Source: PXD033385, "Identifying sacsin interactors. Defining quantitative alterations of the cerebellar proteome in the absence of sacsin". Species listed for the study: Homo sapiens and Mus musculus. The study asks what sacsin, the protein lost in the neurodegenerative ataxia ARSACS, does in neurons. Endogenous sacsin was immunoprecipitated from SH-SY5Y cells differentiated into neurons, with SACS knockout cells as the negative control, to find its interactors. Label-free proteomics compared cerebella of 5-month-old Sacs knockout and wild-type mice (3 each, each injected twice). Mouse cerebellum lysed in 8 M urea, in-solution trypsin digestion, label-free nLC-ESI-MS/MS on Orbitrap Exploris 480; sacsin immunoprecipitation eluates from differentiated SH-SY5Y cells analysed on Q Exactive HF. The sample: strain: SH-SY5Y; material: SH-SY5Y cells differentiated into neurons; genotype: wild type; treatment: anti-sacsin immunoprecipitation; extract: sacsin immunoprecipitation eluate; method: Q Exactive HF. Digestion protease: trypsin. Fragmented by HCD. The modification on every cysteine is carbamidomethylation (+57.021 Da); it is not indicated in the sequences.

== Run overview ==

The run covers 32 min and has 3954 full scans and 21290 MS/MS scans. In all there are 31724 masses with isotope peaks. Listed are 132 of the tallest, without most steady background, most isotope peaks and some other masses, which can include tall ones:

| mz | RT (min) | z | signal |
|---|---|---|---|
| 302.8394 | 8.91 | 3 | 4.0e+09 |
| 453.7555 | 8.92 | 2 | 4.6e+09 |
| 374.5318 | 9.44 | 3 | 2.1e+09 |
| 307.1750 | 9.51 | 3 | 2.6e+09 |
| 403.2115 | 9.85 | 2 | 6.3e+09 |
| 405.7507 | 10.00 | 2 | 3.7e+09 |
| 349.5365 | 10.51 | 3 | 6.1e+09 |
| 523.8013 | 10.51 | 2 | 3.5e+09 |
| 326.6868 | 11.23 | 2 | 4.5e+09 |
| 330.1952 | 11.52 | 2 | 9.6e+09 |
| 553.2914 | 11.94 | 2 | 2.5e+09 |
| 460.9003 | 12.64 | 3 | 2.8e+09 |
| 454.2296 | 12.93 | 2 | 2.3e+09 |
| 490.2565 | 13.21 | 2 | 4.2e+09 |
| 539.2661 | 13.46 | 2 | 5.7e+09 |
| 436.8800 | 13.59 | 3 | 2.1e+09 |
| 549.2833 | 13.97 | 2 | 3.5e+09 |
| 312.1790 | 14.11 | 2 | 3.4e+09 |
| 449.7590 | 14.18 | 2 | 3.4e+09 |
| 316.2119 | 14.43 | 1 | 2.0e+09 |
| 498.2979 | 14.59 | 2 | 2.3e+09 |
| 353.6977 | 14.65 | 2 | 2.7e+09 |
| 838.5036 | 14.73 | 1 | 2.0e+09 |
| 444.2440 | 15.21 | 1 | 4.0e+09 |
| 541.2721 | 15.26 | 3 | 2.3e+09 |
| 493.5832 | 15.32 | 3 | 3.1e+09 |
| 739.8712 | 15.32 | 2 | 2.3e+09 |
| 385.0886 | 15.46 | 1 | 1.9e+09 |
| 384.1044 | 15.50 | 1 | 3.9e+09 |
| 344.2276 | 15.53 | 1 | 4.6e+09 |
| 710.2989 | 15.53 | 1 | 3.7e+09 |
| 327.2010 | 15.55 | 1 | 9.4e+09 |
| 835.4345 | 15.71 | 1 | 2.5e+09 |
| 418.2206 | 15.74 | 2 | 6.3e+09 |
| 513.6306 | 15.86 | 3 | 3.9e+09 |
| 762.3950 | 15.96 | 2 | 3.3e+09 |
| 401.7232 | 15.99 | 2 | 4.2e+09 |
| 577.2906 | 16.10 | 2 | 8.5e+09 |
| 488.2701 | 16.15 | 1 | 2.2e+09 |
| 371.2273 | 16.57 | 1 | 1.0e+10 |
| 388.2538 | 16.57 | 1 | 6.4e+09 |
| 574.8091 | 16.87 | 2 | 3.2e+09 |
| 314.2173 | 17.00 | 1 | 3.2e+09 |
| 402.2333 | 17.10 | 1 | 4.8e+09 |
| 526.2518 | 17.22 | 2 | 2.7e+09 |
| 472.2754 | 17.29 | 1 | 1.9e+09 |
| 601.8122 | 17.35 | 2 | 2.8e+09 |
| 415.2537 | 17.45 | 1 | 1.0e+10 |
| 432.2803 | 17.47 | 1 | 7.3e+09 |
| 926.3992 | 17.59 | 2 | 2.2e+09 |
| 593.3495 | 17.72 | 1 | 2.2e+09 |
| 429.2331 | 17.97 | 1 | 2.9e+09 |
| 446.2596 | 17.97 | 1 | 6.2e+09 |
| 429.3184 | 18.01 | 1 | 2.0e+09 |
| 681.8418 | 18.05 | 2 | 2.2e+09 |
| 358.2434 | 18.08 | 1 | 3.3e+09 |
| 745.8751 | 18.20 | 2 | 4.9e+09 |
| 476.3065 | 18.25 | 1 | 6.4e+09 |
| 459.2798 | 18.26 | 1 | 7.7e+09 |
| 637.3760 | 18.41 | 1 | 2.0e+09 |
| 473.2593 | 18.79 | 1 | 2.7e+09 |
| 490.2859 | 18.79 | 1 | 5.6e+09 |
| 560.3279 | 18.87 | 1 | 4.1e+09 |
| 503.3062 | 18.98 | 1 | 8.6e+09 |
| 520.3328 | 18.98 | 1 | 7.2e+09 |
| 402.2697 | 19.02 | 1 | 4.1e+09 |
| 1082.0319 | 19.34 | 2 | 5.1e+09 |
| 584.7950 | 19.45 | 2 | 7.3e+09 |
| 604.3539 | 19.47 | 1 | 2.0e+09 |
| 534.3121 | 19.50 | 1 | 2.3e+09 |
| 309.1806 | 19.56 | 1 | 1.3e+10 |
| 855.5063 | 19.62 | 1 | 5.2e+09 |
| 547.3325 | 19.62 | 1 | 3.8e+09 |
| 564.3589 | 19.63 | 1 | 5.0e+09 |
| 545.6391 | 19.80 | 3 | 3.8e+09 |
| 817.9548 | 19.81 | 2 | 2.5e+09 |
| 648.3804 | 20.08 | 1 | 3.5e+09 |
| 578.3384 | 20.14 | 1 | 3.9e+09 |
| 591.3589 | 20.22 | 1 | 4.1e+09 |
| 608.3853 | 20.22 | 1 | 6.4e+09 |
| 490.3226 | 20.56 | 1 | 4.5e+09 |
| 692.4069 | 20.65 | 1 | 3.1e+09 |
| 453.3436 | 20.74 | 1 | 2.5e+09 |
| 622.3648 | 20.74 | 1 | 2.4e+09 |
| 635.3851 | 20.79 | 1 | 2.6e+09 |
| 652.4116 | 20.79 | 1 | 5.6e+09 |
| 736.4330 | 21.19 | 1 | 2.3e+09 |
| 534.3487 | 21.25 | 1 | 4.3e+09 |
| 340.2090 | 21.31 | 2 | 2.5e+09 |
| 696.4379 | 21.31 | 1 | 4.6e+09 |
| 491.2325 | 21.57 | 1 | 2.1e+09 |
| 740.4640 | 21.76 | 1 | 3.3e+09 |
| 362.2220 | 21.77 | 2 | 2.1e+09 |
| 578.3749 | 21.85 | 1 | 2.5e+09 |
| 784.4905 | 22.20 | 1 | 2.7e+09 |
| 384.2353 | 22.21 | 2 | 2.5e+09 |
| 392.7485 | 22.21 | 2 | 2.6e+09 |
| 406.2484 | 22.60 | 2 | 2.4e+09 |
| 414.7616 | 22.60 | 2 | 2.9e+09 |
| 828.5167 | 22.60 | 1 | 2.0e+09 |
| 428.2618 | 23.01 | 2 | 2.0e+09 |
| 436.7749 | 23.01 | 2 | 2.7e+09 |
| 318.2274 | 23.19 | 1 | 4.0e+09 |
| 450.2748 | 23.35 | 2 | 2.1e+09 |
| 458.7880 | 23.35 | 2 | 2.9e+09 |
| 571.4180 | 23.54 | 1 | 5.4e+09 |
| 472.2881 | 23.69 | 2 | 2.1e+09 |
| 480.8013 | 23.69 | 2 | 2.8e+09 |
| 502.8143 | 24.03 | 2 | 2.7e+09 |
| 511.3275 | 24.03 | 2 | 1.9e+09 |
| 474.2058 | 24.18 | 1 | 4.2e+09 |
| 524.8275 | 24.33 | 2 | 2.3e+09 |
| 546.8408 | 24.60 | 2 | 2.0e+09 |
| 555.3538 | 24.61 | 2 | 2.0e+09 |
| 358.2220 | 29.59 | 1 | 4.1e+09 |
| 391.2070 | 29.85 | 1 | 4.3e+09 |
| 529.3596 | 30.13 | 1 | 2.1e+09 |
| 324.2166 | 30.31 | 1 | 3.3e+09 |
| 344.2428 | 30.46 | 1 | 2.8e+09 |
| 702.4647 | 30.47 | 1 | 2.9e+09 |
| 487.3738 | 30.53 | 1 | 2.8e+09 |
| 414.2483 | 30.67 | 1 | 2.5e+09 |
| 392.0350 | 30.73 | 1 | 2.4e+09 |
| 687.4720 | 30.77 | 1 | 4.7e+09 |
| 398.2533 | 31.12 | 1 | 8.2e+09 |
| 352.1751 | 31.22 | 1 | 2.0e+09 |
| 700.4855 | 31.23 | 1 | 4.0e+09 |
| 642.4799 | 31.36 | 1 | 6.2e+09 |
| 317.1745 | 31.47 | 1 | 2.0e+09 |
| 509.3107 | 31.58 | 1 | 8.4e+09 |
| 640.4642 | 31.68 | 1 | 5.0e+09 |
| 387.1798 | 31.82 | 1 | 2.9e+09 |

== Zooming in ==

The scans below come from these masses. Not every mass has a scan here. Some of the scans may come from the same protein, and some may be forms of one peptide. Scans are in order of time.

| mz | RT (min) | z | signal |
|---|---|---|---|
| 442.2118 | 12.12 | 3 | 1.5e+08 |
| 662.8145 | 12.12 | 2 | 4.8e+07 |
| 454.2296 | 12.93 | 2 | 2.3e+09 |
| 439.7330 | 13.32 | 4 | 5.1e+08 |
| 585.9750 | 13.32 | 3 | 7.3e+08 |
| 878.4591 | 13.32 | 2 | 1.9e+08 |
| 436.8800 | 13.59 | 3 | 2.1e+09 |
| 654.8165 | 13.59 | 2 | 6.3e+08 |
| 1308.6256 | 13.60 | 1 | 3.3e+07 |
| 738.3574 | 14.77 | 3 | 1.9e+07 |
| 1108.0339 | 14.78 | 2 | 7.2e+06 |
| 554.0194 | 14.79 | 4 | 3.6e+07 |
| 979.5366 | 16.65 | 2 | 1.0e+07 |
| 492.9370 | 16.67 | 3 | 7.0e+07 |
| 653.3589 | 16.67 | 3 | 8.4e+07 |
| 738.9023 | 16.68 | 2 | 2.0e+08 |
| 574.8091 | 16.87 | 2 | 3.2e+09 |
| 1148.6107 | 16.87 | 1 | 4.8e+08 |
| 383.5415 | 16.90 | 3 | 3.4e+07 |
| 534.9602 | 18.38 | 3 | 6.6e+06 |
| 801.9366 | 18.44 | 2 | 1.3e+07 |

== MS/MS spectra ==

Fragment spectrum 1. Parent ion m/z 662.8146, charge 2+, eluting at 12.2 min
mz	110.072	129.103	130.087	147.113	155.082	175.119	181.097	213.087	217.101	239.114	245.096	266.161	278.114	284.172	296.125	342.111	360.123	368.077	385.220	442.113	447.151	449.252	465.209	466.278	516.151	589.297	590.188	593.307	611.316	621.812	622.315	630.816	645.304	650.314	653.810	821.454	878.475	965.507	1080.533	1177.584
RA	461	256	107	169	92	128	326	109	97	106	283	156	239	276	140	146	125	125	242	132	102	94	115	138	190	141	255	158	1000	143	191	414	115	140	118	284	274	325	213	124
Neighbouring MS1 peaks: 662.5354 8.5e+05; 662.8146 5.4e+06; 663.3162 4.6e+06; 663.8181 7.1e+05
Proposed sequence: M[Oxidation]PDSGPLPETHK
Confidence: firm
Lower-ranked matches: none
Protein: Neurosecretory protein VGF (VGF, O15240)
Peak annotations: 110.072 [imm(H)], 129.103 [y1-H2O+], 130.087 [y1-NH3+], 147.113 [y1+], 155.082 [int(GP)], 181.097 [b2-CH4SO+], 213.087 [int(PD)], 217.101 [a2+], 239.114 [int(TH)], 245.096 [b2+], 266.161 [y2-H2O+], 284.172 [y2+], 296.125 [b3-CH4SO+], 342.111 [b3-H2O+], 360.123 [b3+], 385.220 [y3+], 447.151 [b4+], 465.209 [int(PETH)], 589.297 [y11++], 593.307 [y5-H2O+], 611.316 [y5+], 630.816 [precursor-CH4SO++], 650.314 [b7-CH4SO+], 653.810 [precursor-H2O++], 821.454 [y7+], 878.475 [y8+], 965.507 [y9+], 1080.533 [y10+], 1177.584 [y11+]

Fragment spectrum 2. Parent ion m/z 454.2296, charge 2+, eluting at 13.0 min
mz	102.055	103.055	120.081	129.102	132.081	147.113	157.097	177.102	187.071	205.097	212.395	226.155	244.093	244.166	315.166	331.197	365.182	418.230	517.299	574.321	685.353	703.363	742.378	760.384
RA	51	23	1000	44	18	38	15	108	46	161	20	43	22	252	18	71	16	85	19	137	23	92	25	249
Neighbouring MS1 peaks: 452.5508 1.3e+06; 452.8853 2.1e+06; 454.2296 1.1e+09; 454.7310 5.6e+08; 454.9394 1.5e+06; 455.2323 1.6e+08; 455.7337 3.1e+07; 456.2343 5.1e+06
Proposed sequence: FGEGVSSPK
Confidence: firm
Lower-ranked matches: none
Protein: Neurosecretory protein VGF (VGF, O15240)
Peak annotations: 102.055 [imm(E)], 120.081 [imm(F)], 129.102 [y1-H2O+], 147.113 [y1+], 157.097 [int(GV)], 177.102 [a2+], 187.071 [int(GE)], 205.097 [b2+], 226.155 [y2-H2O+], 244.093 [int(GEG)], 244.166 [y2+], 331.197 [y3+], 418.230 [y4+], 517.299 [y5+], 574.321 [y6+], 685.353 [y7-H2O+], 703.363 [y7+], 742.378 [y8-H2O+], 760.384 [y8+]

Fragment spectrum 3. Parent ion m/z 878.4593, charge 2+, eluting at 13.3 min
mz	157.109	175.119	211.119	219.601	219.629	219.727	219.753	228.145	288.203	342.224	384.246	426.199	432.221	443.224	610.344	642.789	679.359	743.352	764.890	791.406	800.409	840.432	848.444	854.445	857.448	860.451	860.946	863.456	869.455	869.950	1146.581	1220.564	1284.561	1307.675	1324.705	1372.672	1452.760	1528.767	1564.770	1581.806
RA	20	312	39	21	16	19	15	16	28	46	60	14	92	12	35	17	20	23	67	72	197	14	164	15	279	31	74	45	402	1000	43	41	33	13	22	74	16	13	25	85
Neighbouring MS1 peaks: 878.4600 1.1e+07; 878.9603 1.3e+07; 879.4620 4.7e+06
Proposed sequence: ARRPESALLGGSEAGER
Confidence: good
Lower-ranked matches: none
Protein: Neurosecretory protein VGF (VGF, O15240)
Peak annotations: 157.109 [y1-H2O+], 175.119 [y1+], 211.119 [b2-NH3+], 228.145 [b2+], 384.246 [b3+], 432.221 [y4+], 610.344 [b5+], 679.359 [b6-H2O+], 764.890 [y15++], 791.406 [b16++], 869.455 [precursor-H2O++], 869.950 [precursor-NH3++], 1146.581 [y12+], 1307.675 [b13-NH3+], 1324.705 [b13+], 1372.672 [y14+], 1452.760 [b15+], 1528.767 [y15+], 1564.770 [b16-NH3+], 1581.806 [b16+]

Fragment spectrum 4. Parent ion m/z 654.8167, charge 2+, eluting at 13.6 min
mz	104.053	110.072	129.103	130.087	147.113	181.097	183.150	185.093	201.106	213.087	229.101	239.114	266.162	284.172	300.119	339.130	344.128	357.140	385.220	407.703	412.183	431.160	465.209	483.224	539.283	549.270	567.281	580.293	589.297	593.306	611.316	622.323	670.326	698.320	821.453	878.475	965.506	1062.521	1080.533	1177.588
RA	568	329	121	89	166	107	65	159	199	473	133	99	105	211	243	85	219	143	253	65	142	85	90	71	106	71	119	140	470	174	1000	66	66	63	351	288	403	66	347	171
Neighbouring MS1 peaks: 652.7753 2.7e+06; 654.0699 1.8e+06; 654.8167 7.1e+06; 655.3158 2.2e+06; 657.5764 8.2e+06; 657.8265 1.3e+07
Against scan 1, this peptide measures about 16.00 Da lighter. The peaks in common include that scan's y3+, y5+, y7+, y8+, y9+, y10+, y11+ and y11++. Moved by the same mass: that scan's b2+ to 229.101, b3+ to 344.128, b4+ to 431.160.
Proposed sequence: MPDSGPLPETHK
Confidence: firm
Lower-ranked matches: none
Protein: Neurosecretory protein VGF (VGF, O15240)
Peak annotations: 104.053 [imm(M)], 110.072 [imm(H)], 129.103 [y1-H2O+], 130.087 [y1-NH3+], 147.113 [y1+], 185.093 [int(PD-CO)], 201.106 [a2+], 213.087 [int(PD)], 229.101 [b2+], 239.114 [int(TH)], 266.162 [y2-H2O+], 284.172 [y2+], 300.119 [int(PDS)], 344.128 [b3+], 357.140 [int(PDSG)], 385.220 [y3+], 431.160 [b4+], 465.209 [int(PETH)], 567.281 [int(PDSGPL)], 580.293 [y11-H2O++], 589.297 [y11++], 593.306 [y5-H2O+], 611.316 [y5+], 670.326 [a7+], 698.320 [b7+], 821.453 [y7+], 878.475 [y8+], 965.506 [y9+], 1062.521 [y10-H2O+], 1080.533 [y10+], 1177.588 [y11+]

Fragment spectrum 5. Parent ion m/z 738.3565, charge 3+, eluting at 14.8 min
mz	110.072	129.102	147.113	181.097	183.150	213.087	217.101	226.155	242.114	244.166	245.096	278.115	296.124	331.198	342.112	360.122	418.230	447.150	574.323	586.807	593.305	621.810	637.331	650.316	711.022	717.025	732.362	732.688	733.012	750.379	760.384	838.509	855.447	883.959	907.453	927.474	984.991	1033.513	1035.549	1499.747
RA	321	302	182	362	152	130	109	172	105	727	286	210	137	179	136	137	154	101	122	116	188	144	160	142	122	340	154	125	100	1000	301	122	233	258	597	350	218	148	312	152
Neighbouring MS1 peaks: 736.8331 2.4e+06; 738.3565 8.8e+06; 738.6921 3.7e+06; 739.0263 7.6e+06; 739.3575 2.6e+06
Against scan 1, this peptide measures about 888.43 Da heavier. The peaks in common include that scan's b2+, b3+, b4+ and y1+. Shifted by that mass, divided by the ion's charge: scan 1's y5+ to 1499.747 (y14+ here), y11++ to 1033.513 (y20++ here).
Proposed sequence: M[Oxidation]PDSGPLPETHKFGEGVSSPK
Confidence: firm
Lower-ranked matches: none
Protein: Neurosecretory protein VGF (VGF, O15240)
Peak annotations: 110.072 [imm(H)], 129.102 [y1-H2O+], 147.113 [y1+], 181.097 [b2-CH4SO+], 213.087 [int(PD)], 217.101 [a2+], 226.155 [y2-H2O+], 242.114 [int(SGP)], 244.166 [y2+], 245.096 [b2+], 296.124 [b3-CH4SO+], 331.198 [y3+], 342.112 [b3-H2O+], 360.122 [b3+], 418.230 [y4+], 447.150 [b4+], 574.323 [y6+], 586.807 [y11++], 593.305 [int(PETHK)], 637.331 [y12++], 650.316 [b7-CH4SO+], 717.025 [precursor-CH4SO+++], 732.688 [precursor-NH3+++], 750.379 [y14++], 760.384 [y8+], 855.447 [y16++], 883.959 [y17++], 907.453 [y9+], 927.474 [y18++], 984.991 [y19++], 1033.513 [y20++], 1035.549 [y10+], 1499.747 [y14+]

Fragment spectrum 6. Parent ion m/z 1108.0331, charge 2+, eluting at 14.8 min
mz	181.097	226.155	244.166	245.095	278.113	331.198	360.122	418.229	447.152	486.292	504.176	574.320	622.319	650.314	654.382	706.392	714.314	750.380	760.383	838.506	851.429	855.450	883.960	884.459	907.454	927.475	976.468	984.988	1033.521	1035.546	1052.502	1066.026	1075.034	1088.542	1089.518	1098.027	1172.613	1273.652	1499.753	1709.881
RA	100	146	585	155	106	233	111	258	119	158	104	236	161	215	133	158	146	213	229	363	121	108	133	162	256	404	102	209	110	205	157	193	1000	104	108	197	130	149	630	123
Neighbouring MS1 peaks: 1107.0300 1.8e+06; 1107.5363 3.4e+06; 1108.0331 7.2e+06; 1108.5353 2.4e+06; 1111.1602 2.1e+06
Proposed sequence: M[Oxidation]PDSGPLPETHKFGEGVSSPK with an M+2 precursor
Confidence: good
Lower-ranked matches: MP[Oxidation]DSGPLPETHKFGEGVSSPK with an M+2 precursor, speculative
Protein: Neurosecretory protein VGF (VGF, O15240)
Peak annotations (top candidate): 181.097 [b2-CH4SO+], 226.155 [y2-H2O+], 244.166 [y2+], 245.095 [b2+], 331.198 [y3+], 360.122 [b3+], 418.229 [y4+], 447.152 [b4+], 504.176 [b5+], 574.320 [y6+], 650.314 [b7-CH4SO+], 714.314 [b7+], 750.380 [y14++], 760.383 [y8+], 855.450 [y16++], 883.960 [y17++], 884.459 [y17++ 13C], 907.454 [y9+], 927.475 [y18++], 976.468 [y19-NH3++], 984.988 [y19++], 1033.521 [y20++], 1035.546 [y10+], 1075.034 [precursor-CH4SO++], 1098.027 [precursor-H2O++], 1172.613 [y11+], 1273.652 [y12+], 1499.753 [y14+], 1709.881 [y16+]

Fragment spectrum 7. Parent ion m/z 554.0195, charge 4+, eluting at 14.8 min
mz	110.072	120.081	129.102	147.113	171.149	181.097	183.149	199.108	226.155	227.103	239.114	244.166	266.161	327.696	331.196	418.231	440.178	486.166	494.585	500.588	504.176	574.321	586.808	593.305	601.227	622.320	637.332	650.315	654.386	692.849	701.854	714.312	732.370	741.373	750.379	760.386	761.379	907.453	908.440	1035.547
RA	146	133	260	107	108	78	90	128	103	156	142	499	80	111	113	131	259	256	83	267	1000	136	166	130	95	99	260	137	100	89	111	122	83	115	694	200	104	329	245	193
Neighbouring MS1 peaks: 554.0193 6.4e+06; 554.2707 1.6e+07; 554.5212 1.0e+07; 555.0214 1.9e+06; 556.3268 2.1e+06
Same neutral mass as scan 5, in a different charge state and at about the same time. The peaks in common include that scan's y4+, y6+, y8+, y9+, y10+, y11++, y12++ and y14++.
Proposed sequence: M[Oxidation]PDSGPLPETHKFGEGVSSPK
Confidence: firm
Lower-ranked matches: none
Protein: Neurosecretory protein VGF (VGF, O15240)
Peak annotations: 110.072 [imm(H)], 120.081 [imm(F)], 129.102 [y1-H2O+], 147.113 [y1+], 181.097 [b2-CH4SO+], 199.108 [int(PE-CO)], 226.155 [y2-H2O+], 227.103 [int(PE)], 239.114 [int(TH)], 244.166 [y2+], 266.161 [int(HK)], 331.196 [y3+], 418.231 [y4+], 440.178 [b5-CH4SO+], 486.166 [b5-H2O+], 500.588 [y14+++], 504.176 [b5+], 574.321 [y6+], 586.808 [y11++], 593.305 [int(PETHK)], 601.227 [b6+], 637.332 [y12++], 650.315 [b7-CH4SO+], 692.849 [y13-H2O++], 701.854 [y13++], 714.312 [b7+], 741.373 [y14-H2O++], 750.379 [y14++], 760.386 [y8+], 907.453 [y9+], 1035.547 [y10+]

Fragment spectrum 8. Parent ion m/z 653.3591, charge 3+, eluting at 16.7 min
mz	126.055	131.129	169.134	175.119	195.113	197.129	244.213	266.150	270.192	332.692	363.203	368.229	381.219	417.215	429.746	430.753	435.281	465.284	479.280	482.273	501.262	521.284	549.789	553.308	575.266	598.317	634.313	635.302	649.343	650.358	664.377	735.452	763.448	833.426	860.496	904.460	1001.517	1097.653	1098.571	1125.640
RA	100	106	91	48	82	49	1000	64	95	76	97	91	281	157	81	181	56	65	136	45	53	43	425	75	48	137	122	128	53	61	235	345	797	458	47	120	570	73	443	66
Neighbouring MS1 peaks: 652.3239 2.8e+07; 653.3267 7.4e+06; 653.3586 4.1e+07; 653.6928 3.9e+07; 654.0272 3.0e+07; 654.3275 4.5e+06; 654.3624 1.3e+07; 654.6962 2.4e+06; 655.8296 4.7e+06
Proposed sequence: VPERAPLPPPAPSQFQAR
Confidence: firm
Lower-ranked matches: none
Protein: Neurosecretory protein VGF (VGF, O15240)
Peak annotations: 169.134 [a2+], 175.119 [y1+], 195.113 [int(PP)], 197.129 [b2+], 266.150 [int(PPA)], 363.203 [int(PPPA)], 417.215 [y7++], 430.753 [b8++], 479.280 [b9++], 482.273 [b4+], 501.262 [y9++], 521.284 [y4+], 549.789 [y10++], 553.308 [b5+], 598.317 [y11++], 649.343 [y5+], 650.358 [b6+], 664.377 [int(PERAPL)], 735.452 [a7+], 763.448 [b7+], 833.426 [y7+], 860.496 [b8+], 904.460 [y8+], 1001.517 [y9+], 1097.653 [a11+], 1098.571 [y10+], 1125.640 [b11+]

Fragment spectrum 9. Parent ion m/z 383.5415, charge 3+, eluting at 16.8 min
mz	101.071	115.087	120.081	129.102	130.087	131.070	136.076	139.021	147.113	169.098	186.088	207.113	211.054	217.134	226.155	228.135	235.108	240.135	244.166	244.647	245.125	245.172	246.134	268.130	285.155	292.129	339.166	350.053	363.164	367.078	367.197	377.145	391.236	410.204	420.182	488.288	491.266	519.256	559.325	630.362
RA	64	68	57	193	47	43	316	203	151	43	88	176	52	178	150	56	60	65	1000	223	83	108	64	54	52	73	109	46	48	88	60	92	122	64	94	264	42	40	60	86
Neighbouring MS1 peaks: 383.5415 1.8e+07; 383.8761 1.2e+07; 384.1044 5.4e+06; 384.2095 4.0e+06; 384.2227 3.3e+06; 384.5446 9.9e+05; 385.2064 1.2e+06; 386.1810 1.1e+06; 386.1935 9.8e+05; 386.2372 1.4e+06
Proposed sequence: AYQGVAAPFPK
Confidence: firm
Lower-ranked matches: none
Protein: Neurosecretory protein VGF (VGF, O15240)
Peak annotations: 101.071 [imm(Q)], 120.081 [imm(F)], 129.102 [y1-H2O+], 130.087 [y1-NH3+], 136.076 [imm(Y)], 147.113 [y1+], 169.098 [int(AP)], 186.088 [int(QG)], 207.113 [a2+], 226.155 [y2-H2O+], 228.135 [int(GVA)], 235.108 [b2+], 240.135 [int(AAP)], 244.166 [y2+], 244.647 [y4++], 285.155 [int(QGV)], 292.129 [int(YQ)], 363.164 [b3+], 391.236 [y3+], 488.288 [y4+], 519.256 [b5+], 559.325 [y5+], 630.362 [y6+]

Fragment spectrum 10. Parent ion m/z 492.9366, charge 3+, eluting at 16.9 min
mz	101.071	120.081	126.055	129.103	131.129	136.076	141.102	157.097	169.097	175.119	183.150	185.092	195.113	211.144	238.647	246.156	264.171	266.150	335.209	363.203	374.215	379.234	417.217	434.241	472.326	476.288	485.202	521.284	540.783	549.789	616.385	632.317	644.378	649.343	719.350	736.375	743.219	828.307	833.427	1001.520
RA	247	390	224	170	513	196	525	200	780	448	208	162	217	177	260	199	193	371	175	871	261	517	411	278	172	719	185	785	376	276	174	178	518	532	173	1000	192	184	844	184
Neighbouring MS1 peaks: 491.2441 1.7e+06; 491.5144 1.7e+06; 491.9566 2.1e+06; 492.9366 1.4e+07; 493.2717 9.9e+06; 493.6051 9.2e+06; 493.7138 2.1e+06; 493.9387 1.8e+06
Compared with scan 8, this peptide measures about 481.27 Da lighter. The peaks in common include that scan's y1+, y4+, y5+, y7+, y7++, y9+ and y10++. Shifted by that mass: scan 8's b8+ to 379.234 (b4+ here), b11+ to 644.378 (b7+ here).
Proposed sequence: APLPPPAPSQFQAR
Confidence: firm
Lower-ranked matches: none
Protein: Neurosecretory protein VGF (VGF, O15240)
Peak annotations: 101.071 [imm(Q)], 120.081 [imm(F)], 141.102 [a2+], 157.097 [int(PS-CO)], 169.097 [b2+], 175.119 [y1+], 183.150 [int(PL-CO)], 185.092 [int(PS)], 195.113 [int(PP)], 211.144 [int(PL)], 246.156 [y2+], 264.171 [b3-H2O+], 266.150 [int(PPA)], 363.203 [int(PPPA)], 374.215 [y3+], 379.234 [b4+], 417.217 [y7++], 476.288 [b5+], 521.284 [y4+], 540.783 [y10-H2O++], 549.789 [y10++], 616.385 [a7+], 632.317 [y5-NH3+], 644.378 [b7+], 649.343 [y5+], 719.350 [y6-NH3+], 736.375 [y6+], 833.427 [y7+], 1001.520 [y9+]

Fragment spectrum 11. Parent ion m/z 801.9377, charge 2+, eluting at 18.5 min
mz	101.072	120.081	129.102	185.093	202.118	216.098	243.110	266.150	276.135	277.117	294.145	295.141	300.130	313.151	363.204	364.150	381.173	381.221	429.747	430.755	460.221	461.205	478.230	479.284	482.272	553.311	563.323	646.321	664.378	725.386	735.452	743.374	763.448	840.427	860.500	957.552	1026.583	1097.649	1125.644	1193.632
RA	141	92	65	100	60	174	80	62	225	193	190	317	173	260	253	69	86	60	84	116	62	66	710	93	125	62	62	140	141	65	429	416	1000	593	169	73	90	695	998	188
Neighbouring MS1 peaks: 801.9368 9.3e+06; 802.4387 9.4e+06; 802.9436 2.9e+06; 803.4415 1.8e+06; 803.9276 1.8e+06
Relative to scan 8, this peptide measures about 355.19 Da lighter. Recurring here: scan 8's b4+, b5+, b7+, b8+, b8++, b9++ and b11+. Shifted by that mass: scan 8's y5+ to 294.145 (y2+ here), y7+ to 478.230 (y4+ here), y9+ to 646.321 (y6+ here), y10+ to 743.374 (y7+ here).
Proposed sequence: VPERAPLPPPAPSQF
Confidence: firm
Lower-ranked matches: none
Protein: Neurosecretory protein VGF (VGF, O15240)
Peak annotations: 101.072 [imm(Q)], 120.081 [imm(F)], 185.093 [int(PS)], 216.098 [int(SQ)], 266.150 [int(PPA)], 276.135 [y2-H2O+], 277.117 [y2-NH3+], 294.145 [y2+], 295.141 [int(PSQ-H2O)], 313.151 [int(PSQ)], 363.204 [int(PPPA)], 364.150 [y3-NH3+], 430.755 [b8++], 460.221 [y4-H2O+], 461.205 [y4-NH3+], 478.230 [y4+], 479.284 [b9++], 482.272 [b4+], 553.311 [b5+], 563.323 [b11++], 646.321 [y6+], 664.378 [int(PERAPL)], 735.452 [a7+], 743.374 [y7+], 763.448 [b7+], 840.427 [y8+], 860.500 [b8+], 957.552 [b9+], 1097.649 [a11+], 1125.644 [b11+]

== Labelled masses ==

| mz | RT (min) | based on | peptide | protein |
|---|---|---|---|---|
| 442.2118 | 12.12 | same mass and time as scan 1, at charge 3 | M[Oxidation]PDSGPLPETHK | VGF |
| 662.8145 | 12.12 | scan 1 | M[Oxidation]PDSGPLPETHK | VGF |
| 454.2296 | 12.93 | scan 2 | FGEGVSSPK | VGF |
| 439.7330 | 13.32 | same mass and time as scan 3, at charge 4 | ARRPESALLGGSEAGER | VGF |
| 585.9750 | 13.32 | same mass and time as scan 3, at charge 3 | ARRPESALLGGSEAGER | VGF |
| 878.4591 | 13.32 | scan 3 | ARRPESALLGGSEAGER | VGF |
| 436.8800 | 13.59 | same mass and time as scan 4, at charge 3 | MPDSGPLPETHK | VGF |
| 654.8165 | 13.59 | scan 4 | MPDSGPLPETHK | VGF |
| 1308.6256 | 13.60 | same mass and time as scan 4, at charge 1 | MPDSGPLPETHK | VGF |
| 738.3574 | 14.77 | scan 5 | M[Oxidation]PDSGPLPETHKFGEGVSSPK | VGF |
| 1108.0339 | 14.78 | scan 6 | M[Oxidation]PDSGPLPETHKFGEGVSSPK with an M+2 precursor (site uncertain) | VGF |
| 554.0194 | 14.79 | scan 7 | M[Oxidation]PDSGPLPETHKFGEGVSSPK | VGF |
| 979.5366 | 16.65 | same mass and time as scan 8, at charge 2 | VPERAPLPPPAPSQFQAR | VGF |
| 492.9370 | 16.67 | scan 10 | APLPPPAPSQFQAR | VGF |
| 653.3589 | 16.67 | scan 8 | VPERAPLPPPAPSQFQAR | VGF |
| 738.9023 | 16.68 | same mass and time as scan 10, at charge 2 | APLPPPAPSQFQAR | VGF |
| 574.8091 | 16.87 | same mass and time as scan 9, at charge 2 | AYQGVAAPFPK | VGF |
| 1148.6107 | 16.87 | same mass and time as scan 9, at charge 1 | AYQGVAAPFPK | VGF |
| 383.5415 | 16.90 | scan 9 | AYQGVAAPFPK | VGF |
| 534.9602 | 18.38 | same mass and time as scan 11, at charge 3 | VPERAPLPPPAPSQF | VGF |
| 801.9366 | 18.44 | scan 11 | VPERAPLPPPAPSQF | VGF |

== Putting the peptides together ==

- Scans 1, 2, 3, 4, 5, 6, 7, 8, 9, 10 and 11: 8 peptides of Neurosecretory protein VGF (VGF, O15240). These scans cover residues 217-255 and 268-295 of its 615 residues.